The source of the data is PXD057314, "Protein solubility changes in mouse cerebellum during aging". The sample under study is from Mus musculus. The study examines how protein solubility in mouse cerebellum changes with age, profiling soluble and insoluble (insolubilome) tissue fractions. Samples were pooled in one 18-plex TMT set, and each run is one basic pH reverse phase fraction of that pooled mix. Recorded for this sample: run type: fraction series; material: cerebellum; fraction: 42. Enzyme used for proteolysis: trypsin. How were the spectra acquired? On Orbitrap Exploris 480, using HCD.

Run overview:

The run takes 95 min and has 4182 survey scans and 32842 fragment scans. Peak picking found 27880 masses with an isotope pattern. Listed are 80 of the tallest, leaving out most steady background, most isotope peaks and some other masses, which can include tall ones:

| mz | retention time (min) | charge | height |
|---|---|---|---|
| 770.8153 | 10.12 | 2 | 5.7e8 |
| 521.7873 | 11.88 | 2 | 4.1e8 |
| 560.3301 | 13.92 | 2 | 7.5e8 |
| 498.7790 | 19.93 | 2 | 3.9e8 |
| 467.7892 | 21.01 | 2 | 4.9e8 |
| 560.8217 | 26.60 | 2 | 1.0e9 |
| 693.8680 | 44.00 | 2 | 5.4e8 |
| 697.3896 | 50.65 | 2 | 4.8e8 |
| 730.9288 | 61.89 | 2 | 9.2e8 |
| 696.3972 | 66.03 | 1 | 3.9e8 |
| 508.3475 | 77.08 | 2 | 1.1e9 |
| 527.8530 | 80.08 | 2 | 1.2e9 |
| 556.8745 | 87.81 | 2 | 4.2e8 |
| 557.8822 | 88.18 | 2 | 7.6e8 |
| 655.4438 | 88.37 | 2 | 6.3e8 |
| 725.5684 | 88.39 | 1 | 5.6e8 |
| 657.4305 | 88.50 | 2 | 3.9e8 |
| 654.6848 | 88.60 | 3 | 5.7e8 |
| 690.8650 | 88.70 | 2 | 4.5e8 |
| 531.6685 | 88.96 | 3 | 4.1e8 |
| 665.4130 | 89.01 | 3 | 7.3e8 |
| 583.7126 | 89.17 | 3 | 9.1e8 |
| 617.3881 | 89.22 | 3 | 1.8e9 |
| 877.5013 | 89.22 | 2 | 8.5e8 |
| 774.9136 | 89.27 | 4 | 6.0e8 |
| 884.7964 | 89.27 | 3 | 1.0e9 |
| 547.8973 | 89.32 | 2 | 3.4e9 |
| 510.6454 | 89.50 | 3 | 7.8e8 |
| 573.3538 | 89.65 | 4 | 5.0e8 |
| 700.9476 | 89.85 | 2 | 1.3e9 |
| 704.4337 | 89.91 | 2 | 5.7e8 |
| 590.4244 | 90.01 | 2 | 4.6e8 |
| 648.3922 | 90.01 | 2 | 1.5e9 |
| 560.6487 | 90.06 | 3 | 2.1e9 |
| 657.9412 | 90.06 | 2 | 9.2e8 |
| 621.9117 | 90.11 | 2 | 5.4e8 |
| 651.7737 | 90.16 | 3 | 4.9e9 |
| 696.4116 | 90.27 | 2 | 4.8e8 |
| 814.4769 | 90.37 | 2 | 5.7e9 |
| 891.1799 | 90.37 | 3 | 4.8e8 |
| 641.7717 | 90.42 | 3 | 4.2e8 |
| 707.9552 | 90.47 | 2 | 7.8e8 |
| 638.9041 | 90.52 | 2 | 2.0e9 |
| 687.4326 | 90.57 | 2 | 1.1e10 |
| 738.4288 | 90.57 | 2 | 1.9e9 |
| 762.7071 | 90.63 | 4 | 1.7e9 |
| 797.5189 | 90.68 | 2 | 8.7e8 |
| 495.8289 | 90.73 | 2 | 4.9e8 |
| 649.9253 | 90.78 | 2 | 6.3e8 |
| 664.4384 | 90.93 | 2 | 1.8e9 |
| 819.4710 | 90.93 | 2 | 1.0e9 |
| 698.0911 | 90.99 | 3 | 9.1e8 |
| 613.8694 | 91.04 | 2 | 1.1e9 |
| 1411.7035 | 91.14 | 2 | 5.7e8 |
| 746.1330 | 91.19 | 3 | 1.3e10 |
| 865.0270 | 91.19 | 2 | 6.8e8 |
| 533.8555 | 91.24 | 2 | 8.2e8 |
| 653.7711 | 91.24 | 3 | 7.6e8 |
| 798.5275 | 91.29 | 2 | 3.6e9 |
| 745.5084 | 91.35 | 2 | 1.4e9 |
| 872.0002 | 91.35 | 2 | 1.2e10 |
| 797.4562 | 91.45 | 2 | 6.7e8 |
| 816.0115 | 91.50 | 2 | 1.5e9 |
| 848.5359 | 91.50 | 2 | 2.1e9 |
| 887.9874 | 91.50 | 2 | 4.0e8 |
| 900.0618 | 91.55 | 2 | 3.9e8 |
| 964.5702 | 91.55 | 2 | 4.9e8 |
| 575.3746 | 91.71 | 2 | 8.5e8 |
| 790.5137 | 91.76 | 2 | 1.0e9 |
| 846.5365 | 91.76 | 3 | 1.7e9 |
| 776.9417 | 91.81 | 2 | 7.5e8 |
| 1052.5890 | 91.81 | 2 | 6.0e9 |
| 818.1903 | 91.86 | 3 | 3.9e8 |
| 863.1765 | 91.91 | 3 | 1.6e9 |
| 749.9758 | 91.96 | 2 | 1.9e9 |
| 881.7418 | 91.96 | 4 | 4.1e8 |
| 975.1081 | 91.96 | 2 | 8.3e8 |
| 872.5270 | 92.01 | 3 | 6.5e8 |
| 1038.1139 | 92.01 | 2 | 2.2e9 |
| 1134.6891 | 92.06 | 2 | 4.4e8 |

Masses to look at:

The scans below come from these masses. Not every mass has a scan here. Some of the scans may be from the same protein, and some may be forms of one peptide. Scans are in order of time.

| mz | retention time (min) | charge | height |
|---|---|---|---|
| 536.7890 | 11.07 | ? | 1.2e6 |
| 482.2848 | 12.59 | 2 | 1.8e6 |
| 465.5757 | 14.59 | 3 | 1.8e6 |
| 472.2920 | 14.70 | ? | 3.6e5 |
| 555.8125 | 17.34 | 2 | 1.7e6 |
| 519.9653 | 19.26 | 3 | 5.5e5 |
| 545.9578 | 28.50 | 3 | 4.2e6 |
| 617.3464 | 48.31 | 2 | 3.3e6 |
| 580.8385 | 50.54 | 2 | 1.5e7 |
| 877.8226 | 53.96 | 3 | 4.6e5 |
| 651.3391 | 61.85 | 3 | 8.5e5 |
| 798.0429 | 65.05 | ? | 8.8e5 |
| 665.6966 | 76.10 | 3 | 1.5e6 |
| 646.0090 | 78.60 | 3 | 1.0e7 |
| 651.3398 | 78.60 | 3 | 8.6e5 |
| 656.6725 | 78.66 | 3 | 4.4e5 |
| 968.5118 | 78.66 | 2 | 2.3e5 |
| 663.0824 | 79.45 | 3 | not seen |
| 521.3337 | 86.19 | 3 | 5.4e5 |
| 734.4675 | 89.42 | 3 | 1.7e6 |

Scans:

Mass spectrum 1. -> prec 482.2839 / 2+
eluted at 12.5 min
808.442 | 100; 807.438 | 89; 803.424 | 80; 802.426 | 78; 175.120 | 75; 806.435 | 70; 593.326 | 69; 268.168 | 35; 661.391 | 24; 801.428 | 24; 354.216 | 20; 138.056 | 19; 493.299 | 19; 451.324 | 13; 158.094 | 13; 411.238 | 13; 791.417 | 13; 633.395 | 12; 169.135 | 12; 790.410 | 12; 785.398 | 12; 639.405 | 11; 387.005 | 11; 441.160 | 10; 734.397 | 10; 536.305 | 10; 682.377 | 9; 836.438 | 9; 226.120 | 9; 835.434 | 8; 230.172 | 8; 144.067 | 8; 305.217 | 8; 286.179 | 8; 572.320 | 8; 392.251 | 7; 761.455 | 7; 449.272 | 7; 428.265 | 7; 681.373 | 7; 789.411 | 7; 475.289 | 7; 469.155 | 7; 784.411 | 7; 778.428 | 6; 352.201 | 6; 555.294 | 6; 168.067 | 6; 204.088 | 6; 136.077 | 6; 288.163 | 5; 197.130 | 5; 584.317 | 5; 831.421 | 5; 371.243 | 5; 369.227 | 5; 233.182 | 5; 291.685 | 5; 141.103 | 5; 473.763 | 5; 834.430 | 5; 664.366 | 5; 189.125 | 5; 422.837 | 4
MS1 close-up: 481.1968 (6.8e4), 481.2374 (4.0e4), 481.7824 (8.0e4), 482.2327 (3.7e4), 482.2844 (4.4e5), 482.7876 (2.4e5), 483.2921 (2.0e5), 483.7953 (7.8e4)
Shortlist:
  [TMTpro]-SGSGPVR: 95%
Protein: Nucleoplasmin-3 (Npm3, Q9CPP0) (or a close relative)
Peak labels: y1 175.120; b4 593.326; y3-NH3 354.216; y1-NH3 158.094; y4-NH3 411.238; b3 536.305; intact tag 305.217; y6 572.320; b1 392.251; b2 449.272; y4 428.265; y6-NH3 555.294; y3 371.243

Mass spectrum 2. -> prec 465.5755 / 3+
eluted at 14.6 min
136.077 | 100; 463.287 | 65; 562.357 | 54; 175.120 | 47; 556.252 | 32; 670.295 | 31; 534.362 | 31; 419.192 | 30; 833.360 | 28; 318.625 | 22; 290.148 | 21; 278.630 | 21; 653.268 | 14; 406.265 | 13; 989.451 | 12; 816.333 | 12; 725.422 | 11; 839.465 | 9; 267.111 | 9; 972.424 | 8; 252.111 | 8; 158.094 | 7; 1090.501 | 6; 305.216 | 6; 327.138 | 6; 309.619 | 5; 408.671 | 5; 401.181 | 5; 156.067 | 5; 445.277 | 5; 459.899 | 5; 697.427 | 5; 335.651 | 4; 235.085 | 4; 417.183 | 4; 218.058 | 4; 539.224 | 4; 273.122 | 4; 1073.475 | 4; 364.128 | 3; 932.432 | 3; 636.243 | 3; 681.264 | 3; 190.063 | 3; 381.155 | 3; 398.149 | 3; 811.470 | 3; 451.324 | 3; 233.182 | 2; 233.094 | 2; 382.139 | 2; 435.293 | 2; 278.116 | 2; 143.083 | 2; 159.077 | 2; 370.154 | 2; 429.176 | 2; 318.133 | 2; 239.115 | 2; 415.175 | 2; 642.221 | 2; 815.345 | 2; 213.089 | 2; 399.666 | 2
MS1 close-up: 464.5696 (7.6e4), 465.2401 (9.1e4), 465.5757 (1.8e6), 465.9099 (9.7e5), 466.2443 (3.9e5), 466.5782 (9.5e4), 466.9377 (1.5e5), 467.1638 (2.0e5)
Shortlist:
  [TMTpro]-TGVYNHEDR: 99%
Protein: Centrosomal protein of 120 kDa (Cep120, Q7TSG1)
Peak labels: imm Y 136.077; b2 463.287; b3 562.357; y1 175.120; y4 556.252; y5 670.295; a3 534.362; y3 419.192; y6 833.360; y2 290.148; y4 2+ 278.630; y5-NH3 653.268; b1 406.265; y8 989.451; y6-NH3 816.333; b4 725.422; b5 839.465; int. HE 267.111; y8-NH3 972.424; int. NH 252.111; y1-NH3 158.094; intact tag 305.216; y5-NH3 2+ 327.138; y6-NH3 2+ 408.671; y3-H2O 401.181; b2-H2O 445.277; precursor-NH3 3+ 459.899; a4 697.427; y5 2+ 335.651; y6 2+ 417.183; y4-NH3 539.224; y2-NH3 273.122; int. HED-H2O 364.128; y7 932.432; int. NHE 381.155; a5 811.470; int. HED 382.139; a2 435.293; int. YN 278.116; int. HE-CO 239.115; int. YNH 415.175; y6-H2O 815.345

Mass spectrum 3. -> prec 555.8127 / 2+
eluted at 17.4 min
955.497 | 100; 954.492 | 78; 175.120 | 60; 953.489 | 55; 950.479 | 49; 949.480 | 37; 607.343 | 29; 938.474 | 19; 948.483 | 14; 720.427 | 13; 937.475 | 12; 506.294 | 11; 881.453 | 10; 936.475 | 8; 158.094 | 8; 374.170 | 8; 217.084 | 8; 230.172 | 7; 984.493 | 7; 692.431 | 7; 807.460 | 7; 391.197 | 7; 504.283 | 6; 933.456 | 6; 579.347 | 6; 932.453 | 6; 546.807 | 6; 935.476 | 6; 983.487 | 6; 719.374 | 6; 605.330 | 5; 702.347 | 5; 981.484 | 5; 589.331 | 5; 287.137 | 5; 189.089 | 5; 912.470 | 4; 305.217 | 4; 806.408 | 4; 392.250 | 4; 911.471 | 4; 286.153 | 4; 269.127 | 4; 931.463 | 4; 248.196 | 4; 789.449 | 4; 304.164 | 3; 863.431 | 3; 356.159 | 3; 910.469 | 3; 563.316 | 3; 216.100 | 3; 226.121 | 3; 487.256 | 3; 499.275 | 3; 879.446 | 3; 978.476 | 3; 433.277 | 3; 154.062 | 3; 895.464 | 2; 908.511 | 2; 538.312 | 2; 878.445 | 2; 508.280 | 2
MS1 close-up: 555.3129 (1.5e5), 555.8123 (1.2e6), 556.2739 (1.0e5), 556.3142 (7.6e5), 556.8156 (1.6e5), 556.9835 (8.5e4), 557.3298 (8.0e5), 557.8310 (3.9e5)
Shortlist:
  [TMTpro]-SNTLSER: 50%
  [TMTpro]-SNTISER: 50%
I/L variants: identical fragment masses.
Protein: Polyunsaturated fatty acid 5-lipoxygenase (Alox5, P48999) (or a close relative)
Peak labels (top candidate): y1 175.120; b3 607.343; b4 720.427; b2 506.294; y1-NH3 158.094; y3-NH3 374.170; a4 692.431; b5 807.460; y3 391.197; y4 504.283; a3 579.347; precursor-H2O 2+ 546.807; y6 719.374; y5 605.330; y6-NH3 702.347; b3-H2O 589.331; y2-NH3 287.137; intact tag 305.217; b1 392.250; y2-H2O 286.153; b5-H2O 789.449; y2 304.164; y4-NH3 487.256

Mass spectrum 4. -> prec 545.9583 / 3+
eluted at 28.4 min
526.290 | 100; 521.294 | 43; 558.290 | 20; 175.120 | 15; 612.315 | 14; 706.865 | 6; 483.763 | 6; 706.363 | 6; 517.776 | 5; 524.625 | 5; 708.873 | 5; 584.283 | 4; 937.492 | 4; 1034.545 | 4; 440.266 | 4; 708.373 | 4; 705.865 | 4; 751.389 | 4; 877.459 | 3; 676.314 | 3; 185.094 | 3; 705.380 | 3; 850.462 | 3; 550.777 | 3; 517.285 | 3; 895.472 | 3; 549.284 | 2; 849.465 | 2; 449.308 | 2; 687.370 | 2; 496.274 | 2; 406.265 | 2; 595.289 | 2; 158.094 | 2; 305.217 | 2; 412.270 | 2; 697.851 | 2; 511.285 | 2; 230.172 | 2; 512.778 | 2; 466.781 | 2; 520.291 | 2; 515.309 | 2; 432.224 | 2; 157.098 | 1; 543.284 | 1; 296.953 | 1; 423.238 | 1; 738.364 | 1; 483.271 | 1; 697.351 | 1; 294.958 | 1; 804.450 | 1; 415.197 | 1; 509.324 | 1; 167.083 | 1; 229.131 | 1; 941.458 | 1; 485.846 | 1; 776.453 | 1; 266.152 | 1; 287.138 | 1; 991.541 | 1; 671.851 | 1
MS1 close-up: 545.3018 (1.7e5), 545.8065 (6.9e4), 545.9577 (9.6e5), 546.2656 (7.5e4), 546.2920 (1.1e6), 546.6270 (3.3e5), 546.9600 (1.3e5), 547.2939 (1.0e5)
Shortlist:
  [TMTpro]-TDPSVRPM[Oxidation]QER: 99%
Protein: OCIA domain-containing protein 1 (Ociad1, Q9CRD0)
Peak labels: y9-CH4SO 2+ 526.290; b2 521.294; y9 2+ 558.290; y1 175.120; y5-CH4SO 612.315; precursor-CH4SO 3+ 524.625; int. PSVR 440.266; y5 676.314; b4 705.380; y9-H2O 2+ 549.284; b4-H2O 687.370; b1 406.265; y1-NH3 158.094; intact tag 305.217; y3 432.224; b5 804.450; y3-NH3 415.197; a5 776.453; y2-NH3 287.138

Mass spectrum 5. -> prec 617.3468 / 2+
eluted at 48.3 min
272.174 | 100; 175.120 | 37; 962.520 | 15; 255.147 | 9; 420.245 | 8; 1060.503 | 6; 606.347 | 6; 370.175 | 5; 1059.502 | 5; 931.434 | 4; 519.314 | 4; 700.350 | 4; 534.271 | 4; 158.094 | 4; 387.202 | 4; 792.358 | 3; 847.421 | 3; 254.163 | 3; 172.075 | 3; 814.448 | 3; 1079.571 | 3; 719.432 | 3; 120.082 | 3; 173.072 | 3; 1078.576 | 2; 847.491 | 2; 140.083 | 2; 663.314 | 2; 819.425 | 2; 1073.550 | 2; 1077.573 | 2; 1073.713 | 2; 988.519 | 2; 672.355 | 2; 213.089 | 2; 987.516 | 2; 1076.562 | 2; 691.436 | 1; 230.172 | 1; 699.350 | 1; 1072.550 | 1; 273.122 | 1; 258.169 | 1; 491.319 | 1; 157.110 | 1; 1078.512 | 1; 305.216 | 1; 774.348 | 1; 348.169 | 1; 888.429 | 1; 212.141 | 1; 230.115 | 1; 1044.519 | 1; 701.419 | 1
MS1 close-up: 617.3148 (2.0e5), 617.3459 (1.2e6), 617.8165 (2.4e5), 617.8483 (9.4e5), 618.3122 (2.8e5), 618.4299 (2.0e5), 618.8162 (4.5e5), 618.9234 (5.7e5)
Shortlist:
  [TMTpro]-DVSLQDPR: 99%
Protein: Mitogen-activated protein kinase kinase kinase kinase 2 (Map4k2, Q61161)
Peak labels: y2 272.174; y1 175.120; b6 962.520; y2-NH3 255.147; b1 420.245; b3 606.347; y3-NH3 370.175; b2 519.314; y1-NH3 158.094; y3 387.202; y2-H2O 254.163; y7 814.448; b4 719.432; b5 847.491; int. DP 213.089; a4 691.436; a2 491.319; y1-H2O 157.110; intact tag 305.216; b4-H2O 701.419

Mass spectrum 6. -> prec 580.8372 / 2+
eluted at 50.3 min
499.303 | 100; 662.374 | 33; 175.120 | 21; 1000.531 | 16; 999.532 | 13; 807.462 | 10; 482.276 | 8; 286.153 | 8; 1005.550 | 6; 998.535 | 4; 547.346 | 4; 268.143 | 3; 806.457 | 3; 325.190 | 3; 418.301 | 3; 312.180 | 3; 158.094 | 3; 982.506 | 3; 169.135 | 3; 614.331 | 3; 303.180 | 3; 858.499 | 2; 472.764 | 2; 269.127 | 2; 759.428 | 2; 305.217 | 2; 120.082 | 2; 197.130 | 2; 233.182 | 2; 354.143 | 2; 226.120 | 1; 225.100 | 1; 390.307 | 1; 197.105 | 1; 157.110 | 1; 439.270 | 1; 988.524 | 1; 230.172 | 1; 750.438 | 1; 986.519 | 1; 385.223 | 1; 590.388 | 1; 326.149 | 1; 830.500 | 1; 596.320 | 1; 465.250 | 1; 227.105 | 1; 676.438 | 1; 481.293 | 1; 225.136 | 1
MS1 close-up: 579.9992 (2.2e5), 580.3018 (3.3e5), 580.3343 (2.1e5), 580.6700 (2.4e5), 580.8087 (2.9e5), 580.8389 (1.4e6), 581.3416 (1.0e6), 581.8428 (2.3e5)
Shortlist:
  [TMTpro]-LEDPVQR: 99%
Protein: Sickle tail protein (Skt, A2AQ25)
Peak labels: y4 499.303; b3 662.374; y1 175.120; y4-NH3 482.276; y2-NH3 286.153; b2 547.346; int. PVQ 325.190; b1 418.301; y1-NH3 158.094; int. PV-CO 169.135; y5 614.331; y2 303.180; b5 858.499; b4 759.428; intact tag 305.217; int. PV 197.130; a1 390.307; y1-H2O 157.110; y3-NH3 385.223; a5 830.500; y5-H2O 596.320; y4-H2O 481.293

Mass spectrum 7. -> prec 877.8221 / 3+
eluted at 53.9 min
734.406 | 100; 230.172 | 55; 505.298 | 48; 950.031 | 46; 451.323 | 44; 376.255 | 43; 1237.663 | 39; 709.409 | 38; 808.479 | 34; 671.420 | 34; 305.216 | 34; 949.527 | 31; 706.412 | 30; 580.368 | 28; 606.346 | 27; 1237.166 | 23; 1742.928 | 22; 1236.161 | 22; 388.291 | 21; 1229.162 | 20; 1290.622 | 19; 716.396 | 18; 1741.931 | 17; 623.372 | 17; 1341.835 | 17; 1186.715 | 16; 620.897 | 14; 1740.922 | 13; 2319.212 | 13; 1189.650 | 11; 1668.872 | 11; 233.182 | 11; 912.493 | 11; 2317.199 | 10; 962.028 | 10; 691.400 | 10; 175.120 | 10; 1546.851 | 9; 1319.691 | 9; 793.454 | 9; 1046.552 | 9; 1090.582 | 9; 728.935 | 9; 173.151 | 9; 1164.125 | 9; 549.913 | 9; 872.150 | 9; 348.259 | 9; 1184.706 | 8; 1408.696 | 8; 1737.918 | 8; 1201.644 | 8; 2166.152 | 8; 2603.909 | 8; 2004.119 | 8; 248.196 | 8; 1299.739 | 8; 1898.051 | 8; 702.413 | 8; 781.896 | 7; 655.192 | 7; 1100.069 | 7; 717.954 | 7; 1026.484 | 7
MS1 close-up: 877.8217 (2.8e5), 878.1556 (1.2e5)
Shortlist:
  [TMTpro]-AETQPSQEDTK[TMTpro]VEEK[TMTpro]: 99%
Protein: Histone-lysine N-methyltransferase 2C (Kmt2c, Q8BRH4)
Peak labels: b4 734.406; b2 505.298; y11 2+ M+1 950.031; y1 451.323; b1 376.255; y3 709.409; y4 808.479; y6 2+ 671.420; intact tag 305.216; y11 2+ 949.527; a4 706.412; y2 580.368; b3 606.346; b9 1290.622; b4-H2O 716.396; y6 1341.835; y5 2+ 620.897; b11 2+ 912.493; b12 2+ 962.028; y3-H2O 691.400; y8 2+ 793.454; b7 1046.552; y7 2+ 728.935; precursor-NH3 3+ 872.150; a1 348.259; y11 1898.051

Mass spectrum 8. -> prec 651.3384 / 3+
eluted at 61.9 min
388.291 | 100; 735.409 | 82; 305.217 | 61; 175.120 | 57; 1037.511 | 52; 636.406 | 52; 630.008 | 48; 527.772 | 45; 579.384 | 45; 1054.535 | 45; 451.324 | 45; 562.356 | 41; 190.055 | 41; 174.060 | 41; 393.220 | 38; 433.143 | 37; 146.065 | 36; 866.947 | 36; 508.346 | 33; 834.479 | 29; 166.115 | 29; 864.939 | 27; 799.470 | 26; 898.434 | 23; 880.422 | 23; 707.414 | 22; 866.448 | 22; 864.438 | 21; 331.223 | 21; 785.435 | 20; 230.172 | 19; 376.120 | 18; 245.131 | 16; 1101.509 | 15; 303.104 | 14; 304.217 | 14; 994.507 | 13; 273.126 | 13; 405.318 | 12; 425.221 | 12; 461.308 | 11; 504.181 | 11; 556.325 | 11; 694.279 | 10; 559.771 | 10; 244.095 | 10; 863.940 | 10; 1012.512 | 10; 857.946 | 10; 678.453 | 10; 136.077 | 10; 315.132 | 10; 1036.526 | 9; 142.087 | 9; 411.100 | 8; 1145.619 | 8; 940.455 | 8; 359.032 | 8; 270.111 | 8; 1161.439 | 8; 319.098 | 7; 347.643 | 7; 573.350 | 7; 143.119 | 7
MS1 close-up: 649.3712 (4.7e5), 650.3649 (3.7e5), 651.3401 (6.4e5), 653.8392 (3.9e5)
Shortlist:
  [Acetyl]-MEK[TMTpro]VPGDM[Oxidation]EIERR: 99%
Protein: Cytoglobin (Cygb, Q9CX80)
Peak labels: b3 735.409; intact tag 305.217; y1 175.120; precursor-CH4SO 3+ 630.008; y9-CH4SO 2+ 527.772; y9-CH4SO 1054.535; b1 174.060; y6-CH4SO 2+ 393.220; a1 146.065; b4 834.479; y2 2+ 166.115; a3 707.414; y2 331.223; y6-CH4SO 785.435; y9-NH3 1101.509; b2 303.104; y6 2+ 425.221; y4-NH3 556.325; y9 2+ 559.771; int. PGD 270.111; y4 573.350

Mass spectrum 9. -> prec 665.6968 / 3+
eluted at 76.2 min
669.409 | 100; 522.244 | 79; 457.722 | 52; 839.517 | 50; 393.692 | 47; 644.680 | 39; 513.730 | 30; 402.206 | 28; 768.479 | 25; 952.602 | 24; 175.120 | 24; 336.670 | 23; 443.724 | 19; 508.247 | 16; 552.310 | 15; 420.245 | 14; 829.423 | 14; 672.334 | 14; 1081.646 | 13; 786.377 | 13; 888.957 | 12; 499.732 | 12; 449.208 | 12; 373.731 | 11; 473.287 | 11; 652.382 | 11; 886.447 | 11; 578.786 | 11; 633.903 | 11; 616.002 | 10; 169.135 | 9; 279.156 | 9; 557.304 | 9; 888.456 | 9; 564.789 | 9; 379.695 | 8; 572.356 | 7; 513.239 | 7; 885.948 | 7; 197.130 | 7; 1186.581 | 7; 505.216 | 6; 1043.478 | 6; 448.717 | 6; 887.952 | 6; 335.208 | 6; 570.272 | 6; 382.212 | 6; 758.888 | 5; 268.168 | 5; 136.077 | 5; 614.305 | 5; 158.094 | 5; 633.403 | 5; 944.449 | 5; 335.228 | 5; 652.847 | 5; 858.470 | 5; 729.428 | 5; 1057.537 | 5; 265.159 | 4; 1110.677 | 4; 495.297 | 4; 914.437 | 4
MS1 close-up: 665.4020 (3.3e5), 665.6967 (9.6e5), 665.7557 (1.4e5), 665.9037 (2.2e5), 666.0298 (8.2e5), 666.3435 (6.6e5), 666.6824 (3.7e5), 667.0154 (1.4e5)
Shortlist:
  [TMTpro]-DHDNQEIAVPVANLR: 99%
Protein: Nucleoplasmin-3 (Npm3, Q9CPP0)
Peak labels: y6 669.409; b6 2+ 522.244; b5 2+ 457.722; y8 839.517; b4 2+ 393.692; b6-NH3 2+ 513.730; y7 768.479; y9 952.602; y1 175.120; b3 2+ 336.670; b1 420.245; b3 672.334; y10 1081.646; b4 786.377; b5-NH3 2+ 449.208; y4 473.287; y6-NH3 652.382; b7 2+ 578.786; int. VP-CO 169.135; b2 2+ 279.156; b2 557.304; y5 572.356; b6-H2O 2+ 513.239; int. VP 197.130; b6 1043.478; b5-H2O 2+ 448.717; y6 2+ 335.208; b7-NH3 2+ 570.272; int. PVAN 382.212; int. AVP 268.168; b8 2+ 614.305; y1-NH3 158.094; int. PVANL 495.297; b5 914.437

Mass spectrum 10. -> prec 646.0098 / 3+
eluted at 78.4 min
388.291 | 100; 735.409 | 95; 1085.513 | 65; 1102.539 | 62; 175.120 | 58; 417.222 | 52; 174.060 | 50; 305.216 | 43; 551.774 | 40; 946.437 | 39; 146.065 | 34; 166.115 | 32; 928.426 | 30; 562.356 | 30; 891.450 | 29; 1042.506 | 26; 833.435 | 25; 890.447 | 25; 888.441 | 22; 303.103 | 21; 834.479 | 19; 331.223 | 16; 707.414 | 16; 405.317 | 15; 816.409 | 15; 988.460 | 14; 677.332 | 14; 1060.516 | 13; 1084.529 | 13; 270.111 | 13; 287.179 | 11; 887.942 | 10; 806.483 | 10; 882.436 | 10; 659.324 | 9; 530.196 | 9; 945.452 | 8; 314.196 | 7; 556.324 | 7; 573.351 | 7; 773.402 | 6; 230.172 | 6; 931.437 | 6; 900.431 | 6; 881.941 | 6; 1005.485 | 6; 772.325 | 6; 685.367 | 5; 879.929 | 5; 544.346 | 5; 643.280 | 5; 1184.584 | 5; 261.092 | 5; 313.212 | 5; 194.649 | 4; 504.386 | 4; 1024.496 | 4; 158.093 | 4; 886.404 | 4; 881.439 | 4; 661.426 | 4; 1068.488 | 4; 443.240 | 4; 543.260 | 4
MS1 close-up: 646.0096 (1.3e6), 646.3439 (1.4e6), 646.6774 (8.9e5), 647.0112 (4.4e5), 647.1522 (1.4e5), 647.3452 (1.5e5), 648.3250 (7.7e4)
Compared with scan 8, this peptide measures about 15.99 Da lighter. The peaks in common include scan 8's b1, b2, b3, b4, y1, y2, y2 2+ and y4. Moved by the same mass, divided by the ion's charge: scan 8's y6 2+ to 417.222, y9 2+ to 551.774.
Shortlist:
  [Acetyl]-MEK[TMTpro]VPGDMEIERR: 99%
Protein: Cytoglobin (Cygb, Q9CX80)
Peak labels: b3 735.409; y9-NH3 1085.513; y9 1102.539; y1 175.120; y6 2+ 417.222; b1 174.060; intact tag 305.216; y9 2+ 551.774; a1 146.065; y2 2+ 166.115; int. EK[TMTpro] 562.356; y6 833.435; b2 303.103; b4 834.479; y2 331.223; a3 707.414; y6-NH3 816.409; y8-NH3 988.460; y9-H2O 1084.529; int. PGD 270.111; y4 2+ 287.179; a4 806.483; int. PGDME 530.196; y2-NH3 314.196; y4-NH3 556.324; y4 573.351; y7-NH3 931.437; y8 1005.485; y5-NH3 685.367; int. EK[TMTpro]-H2O 544.346; int. PGDMEI 643.280; y10-NH3 1184.584; int. ME 261.092; y2-H2O 313.212; y1-NH3 158.093; int. EK[TMTpro]V 661.426; y3-NH3 443.240; y9-NH3 2+ 543.260

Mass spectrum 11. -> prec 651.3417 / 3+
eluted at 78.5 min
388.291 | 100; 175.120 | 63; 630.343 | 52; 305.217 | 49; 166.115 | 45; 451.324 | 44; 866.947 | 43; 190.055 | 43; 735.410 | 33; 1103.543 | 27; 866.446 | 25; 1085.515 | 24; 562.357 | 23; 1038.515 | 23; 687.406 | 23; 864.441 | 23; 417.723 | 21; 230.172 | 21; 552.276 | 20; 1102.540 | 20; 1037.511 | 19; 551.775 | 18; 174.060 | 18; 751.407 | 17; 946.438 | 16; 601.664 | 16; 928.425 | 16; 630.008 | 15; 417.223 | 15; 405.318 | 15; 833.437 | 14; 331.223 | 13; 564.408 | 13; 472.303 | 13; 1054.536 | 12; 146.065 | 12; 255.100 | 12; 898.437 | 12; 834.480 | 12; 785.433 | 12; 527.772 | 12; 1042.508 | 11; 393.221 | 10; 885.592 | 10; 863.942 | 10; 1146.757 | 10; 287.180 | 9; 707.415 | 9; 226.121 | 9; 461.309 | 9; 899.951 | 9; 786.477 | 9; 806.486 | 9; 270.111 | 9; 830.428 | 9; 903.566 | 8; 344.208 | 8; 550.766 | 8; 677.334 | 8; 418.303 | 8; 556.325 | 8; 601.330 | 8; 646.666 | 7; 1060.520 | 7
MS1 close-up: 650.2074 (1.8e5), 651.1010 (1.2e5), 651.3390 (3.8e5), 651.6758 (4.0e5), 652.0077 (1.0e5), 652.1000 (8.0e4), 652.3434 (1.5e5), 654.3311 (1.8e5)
Same precursor as scan 8, but 17 min later. A modification may sit on another residue here, which would move the fragments between the two sites. Shared peaks include that scan's y1, y2 and y2 2+.
Shortlist:
  [Acetyl]-M[Oxidation]EK[TMTpro]VPGDMEIERR: 99%
Protein: Cytoglobin (Cygb, Q9CX80)
Peak labels: y1 175.120; intact tag 305.217; y2 2+ 166.115; b1 190.055; y9 M+1 1103.543; y9-NH3 1085.515; b3-CH4SO 687.406; y9 2+ M+1 552.276; y9 1102.540; y9 2+ 551.775; b3 751.407; precursor-CH4SO 3+ 630.008; y6 2+ 417.223; y6 833.437; y2 331.223; b2-CH4SO 255.100; y4 2+ 287.180; b4-CH4SO 786.477; int. PGD 270.111; y4-NH3 556.325

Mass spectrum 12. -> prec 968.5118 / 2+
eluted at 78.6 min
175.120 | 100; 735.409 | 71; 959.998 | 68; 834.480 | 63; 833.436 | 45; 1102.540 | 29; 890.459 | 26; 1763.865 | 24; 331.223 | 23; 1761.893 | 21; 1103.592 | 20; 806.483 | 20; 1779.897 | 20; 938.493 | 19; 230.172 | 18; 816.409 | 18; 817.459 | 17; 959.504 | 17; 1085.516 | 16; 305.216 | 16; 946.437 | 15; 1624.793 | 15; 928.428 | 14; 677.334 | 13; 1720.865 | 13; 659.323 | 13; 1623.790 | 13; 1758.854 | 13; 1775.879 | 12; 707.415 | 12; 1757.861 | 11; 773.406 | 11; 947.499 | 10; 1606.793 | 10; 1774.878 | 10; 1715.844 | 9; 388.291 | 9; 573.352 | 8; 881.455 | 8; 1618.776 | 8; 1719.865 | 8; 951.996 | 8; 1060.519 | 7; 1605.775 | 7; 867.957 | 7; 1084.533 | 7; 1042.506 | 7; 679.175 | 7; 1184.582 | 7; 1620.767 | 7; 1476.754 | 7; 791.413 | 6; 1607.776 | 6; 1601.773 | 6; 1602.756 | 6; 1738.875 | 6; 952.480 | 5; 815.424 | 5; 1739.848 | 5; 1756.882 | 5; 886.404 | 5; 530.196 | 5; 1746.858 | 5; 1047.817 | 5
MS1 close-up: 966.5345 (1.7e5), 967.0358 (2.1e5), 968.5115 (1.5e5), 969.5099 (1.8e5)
The same neutral mass as scan 10, at another charge and at about the same time. The peaks in common include scan 10's b3, b4, y1, y2, y4, y6 and y9.
Shortlist:
  [Acetyl]-MEK[TMTpro]VPGDMEIERR: 99%
Protein: Cytoglobin (Cygb, Q9CX80)
Peak labels: y1 175.120; b3 735.409; precursor-NH3 2+ 959.998; b4 834.480; y6 833.436; y9 1102.540; y2 331.223; b12 1761.893; b7 1103.592; a4 806.483; y6-NH3 816.409; y11 2+ 817.459; precursor-H2O 2+ 959.504; y9-NH3 1085.516; intact tag 305.216; a3 707.415; y4 573.352; b12 2+ 881.455; y9-H2O 1084.533; y10-NH3 1184.582; b10 1476.754; y6-H2O 815.424; int. PGDME 530.196

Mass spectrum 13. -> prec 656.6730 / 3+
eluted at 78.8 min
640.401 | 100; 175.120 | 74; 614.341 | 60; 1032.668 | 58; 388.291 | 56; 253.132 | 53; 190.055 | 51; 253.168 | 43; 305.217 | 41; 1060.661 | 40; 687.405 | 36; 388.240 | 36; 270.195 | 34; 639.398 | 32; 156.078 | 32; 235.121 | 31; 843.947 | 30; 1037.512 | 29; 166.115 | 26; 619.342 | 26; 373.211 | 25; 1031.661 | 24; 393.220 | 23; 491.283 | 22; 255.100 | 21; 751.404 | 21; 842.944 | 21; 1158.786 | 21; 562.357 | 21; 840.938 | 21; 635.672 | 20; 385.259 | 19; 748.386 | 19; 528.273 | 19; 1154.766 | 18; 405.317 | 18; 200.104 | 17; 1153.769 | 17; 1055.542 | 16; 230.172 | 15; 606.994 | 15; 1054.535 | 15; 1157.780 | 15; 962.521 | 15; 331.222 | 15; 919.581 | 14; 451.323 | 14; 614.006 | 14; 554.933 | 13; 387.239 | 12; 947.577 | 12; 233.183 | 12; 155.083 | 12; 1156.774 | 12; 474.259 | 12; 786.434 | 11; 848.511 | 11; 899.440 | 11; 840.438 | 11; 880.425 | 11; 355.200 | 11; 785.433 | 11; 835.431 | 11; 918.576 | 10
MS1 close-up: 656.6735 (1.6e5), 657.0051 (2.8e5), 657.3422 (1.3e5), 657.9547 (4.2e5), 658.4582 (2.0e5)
Against scan 11, the neutral mass is about 15.99 Da heavier. Recurring here: that scan's b1, b3, y1, y2 and y2 2+.
Shortlist:
  [Acetyl]-M[Oxidation]EK[TMTpro]VPGDM[Oxidation]EIERR: 90%
Protein: Cytoglobin (Cygb, Q9CX80)
Peak labels: y1 175.120; b1 190.055; intact tag 305.217; b3-CH4SO 687.405; y2 2+ 166.115; b2-CH4SO 255.100; b3 751.404; y9-CH4SO M+1 1055.542; y9-CH4SO 1054.535; y2 331.222; y6-CH4SO 785.433

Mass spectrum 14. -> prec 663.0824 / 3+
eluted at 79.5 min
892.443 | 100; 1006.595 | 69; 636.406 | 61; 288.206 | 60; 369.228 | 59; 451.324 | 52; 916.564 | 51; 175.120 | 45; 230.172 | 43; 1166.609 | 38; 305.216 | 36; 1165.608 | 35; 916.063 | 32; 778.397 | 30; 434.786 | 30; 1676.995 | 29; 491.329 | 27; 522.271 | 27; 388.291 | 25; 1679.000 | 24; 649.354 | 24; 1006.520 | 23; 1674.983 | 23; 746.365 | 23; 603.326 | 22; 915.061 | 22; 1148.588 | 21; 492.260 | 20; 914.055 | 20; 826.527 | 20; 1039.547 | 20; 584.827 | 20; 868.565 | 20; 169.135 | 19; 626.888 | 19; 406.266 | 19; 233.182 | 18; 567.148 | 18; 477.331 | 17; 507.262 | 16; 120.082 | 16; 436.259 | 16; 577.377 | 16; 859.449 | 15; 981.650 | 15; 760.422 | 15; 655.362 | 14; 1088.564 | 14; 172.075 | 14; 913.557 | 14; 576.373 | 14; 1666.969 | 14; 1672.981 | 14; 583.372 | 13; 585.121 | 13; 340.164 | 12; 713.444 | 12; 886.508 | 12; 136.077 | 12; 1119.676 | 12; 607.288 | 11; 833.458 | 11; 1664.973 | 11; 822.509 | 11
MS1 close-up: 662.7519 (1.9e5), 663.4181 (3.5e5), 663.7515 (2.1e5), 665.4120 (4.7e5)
Shortlist:
  [TMTpro]-MK[TMTpro]LPSSVGQK[TMTpro]: 99%
Protein: DNA methyltransferase 1-associated protein 1 (Dmap1, Q9JI44)
Peak labels: y7 1006.595; y3 636.406; y1 451.324; intact tag 305.216; b2 2+ 434.786; b3 2+ 491.329; b2 868.565; b6 2+ 626.888; b1 436.259; b3 981.650; b5 2+ 583.372; y8 1119.676; y5 822.509

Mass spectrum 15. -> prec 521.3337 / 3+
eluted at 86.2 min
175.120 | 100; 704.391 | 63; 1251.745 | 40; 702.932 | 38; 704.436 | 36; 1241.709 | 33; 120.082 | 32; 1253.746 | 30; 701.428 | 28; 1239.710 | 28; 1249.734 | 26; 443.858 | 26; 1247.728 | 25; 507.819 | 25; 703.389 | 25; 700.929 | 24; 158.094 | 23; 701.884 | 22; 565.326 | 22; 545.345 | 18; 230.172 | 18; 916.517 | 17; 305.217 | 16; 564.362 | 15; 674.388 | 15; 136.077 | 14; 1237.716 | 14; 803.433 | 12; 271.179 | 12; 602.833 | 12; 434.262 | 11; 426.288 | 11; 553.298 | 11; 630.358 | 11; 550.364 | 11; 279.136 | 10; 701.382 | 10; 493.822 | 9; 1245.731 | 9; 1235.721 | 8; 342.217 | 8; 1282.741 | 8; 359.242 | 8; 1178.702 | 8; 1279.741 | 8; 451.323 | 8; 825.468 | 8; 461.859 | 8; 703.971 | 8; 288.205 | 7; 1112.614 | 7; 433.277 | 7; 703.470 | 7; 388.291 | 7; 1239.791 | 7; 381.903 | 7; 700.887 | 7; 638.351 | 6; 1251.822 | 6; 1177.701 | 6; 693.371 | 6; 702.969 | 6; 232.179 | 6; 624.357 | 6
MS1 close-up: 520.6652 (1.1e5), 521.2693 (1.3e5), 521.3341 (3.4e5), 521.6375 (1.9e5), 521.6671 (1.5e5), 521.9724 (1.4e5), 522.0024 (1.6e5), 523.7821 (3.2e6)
Shortlist:
  [TMTpro]-K[TMTpro]NYIFLR: 99%
Protein: mRNA export factor (Rae1, Q8C570)
Peak labels: y1 175.120; imm F 120.082; b3 2+ 507.819; y1-NH3 158.094; intact tag 305.217; b4 2+ 564.362; imm Y 136.077; y2-NH3 271.179; b2 2+ 426.288; y6 825.468; y2 288.205
Probable co-eluting peptide: [TMTpro]-EGRLEESVALR [z=3] - y3 359.242; y5 545.345; y6 674.388; y7 803.433; y8 916.517

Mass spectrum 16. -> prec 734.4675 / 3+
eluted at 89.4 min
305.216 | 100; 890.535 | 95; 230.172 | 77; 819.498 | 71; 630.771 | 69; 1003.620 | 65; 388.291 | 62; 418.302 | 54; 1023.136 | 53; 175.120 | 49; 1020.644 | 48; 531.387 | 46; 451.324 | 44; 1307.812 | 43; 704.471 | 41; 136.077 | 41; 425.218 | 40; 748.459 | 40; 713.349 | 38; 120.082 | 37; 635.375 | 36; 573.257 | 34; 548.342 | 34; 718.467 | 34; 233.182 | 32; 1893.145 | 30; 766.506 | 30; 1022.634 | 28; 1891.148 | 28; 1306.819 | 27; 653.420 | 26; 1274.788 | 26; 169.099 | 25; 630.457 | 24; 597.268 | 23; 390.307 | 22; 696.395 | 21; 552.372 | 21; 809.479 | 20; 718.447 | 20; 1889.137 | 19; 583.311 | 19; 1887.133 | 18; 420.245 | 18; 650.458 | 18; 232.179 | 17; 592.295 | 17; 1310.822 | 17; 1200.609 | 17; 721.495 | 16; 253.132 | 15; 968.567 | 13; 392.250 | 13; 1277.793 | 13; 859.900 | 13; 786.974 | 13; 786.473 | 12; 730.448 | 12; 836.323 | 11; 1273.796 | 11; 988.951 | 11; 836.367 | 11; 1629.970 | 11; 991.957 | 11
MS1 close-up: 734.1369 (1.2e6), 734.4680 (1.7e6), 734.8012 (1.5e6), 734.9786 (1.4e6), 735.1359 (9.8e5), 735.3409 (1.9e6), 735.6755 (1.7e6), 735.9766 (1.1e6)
Shortlist:
  [TMTpro]-LLVGNK[TMTpro]SDLTTK[TMTpro]: 99%
Protein: Ras-related protein Rab-1B (Rab1b, Q9D1G1)
Peak labels: intact tag 305.216; b1 418.302; b2 531.387; y1 451.324; y4 766.506; y3 653.420; b3 630.457; a1 390.307; y2 552.372; b8 2+ 718.447; y6 968.567; y9 2+ M+1 786.974; y9 2+ 786.473

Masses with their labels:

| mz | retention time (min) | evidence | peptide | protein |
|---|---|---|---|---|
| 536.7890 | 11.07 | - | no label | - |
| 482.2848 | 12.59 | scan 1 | [TMTpro]-SGSGPVR | Npm3 (or a close relative) |
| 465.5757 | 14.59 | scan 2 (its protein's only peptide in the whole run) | [TMTpro]-TGVYNHEDR | Cep120 (rests on one peptide) |
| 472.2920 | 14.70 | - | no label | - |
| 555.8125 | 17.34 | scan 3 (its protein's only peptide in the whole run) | [TMTpro]-SNTLSER (I or L uncertain) | Alox5 (or a close relative) (rests on one peptide) |
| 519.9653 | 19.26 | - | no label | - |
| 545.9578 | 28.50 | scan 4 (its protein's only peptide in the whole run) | [TMTpro]-TDPSVRPM[Oxidation]QER | Ociad1 (rests on one peptide) |
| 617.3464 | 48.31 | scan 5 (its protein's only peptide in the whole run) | [TMTpro]-DVSLQDPR | Map4k2 (rests on one peptide) |
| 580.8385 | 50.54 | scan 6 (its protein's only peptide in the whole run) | [TMTpro]-LEDPVQR | Skt (rests on one peptide) |
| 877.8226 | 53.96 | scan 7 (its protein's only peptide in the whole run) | [TMTpro]-AETQPSQEDTK[TMTpro]VEEK[TMTpro] | Kmt2c (rests on one peptide) |
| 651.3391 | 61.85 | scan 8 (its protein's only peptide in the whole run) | [Acetyl]-MEK[TMTpro]VPGDM[Oxidation]EIERR | Cygb (rests on one peptide) |
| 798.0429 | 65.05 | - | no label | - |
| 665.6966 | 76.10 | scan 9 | [TMTpro]-DHDNQEIAVPVANLR | Npm3 |
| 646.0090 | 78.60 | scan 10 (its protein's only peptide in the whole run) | [Acetyl]-MEK[TMTpro]VPGDMEIERR | Cygb (rests on one peptide) |
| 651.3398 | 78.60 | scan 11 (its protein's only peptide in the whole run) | [Acetyl]-M[Oxidation]EK[TMTpro]VPGDMEIERR | Cygb (rests on one peptide) |
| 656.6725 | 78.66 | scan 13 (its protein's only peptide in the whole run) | [Acetyl]-M[Oxidation]EK[TMTpro]VPGDM[Oxidation]EIERR | Cygb (rests on one peptide) |
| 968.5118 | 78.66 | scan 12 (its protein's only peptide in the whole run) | [Acetyl]-MEK[TMTpro]VPGDMEIERR | Cygb (rests on one peptide) |
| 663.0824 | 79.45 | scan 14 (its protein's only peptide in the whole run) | [TMTpro]-MK[TMTpro]LPSSVGQK[TMTpro] | Dmap1 (rests on one peptide) |
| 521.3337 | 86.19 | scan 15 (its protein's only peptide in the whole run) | [TMTpro]-K[TMTpro]NYIFLR | Rae1 (rests on one peptide) |
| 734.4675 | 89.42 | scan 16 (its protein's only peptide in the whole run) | [TMTpro]-LLVGNK[TMTpro]SDLTTK[TMTpro] | Rab1b (rests on one peptide) |

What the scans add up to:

- Scans 1 and 9: 2 peptides of Nucleoplasmin-3 (Npm3, Q9CPP0). These scans cover residues 88-102 and 126-132 of its 175 residues. 1 of the peptides could also come from a close relative.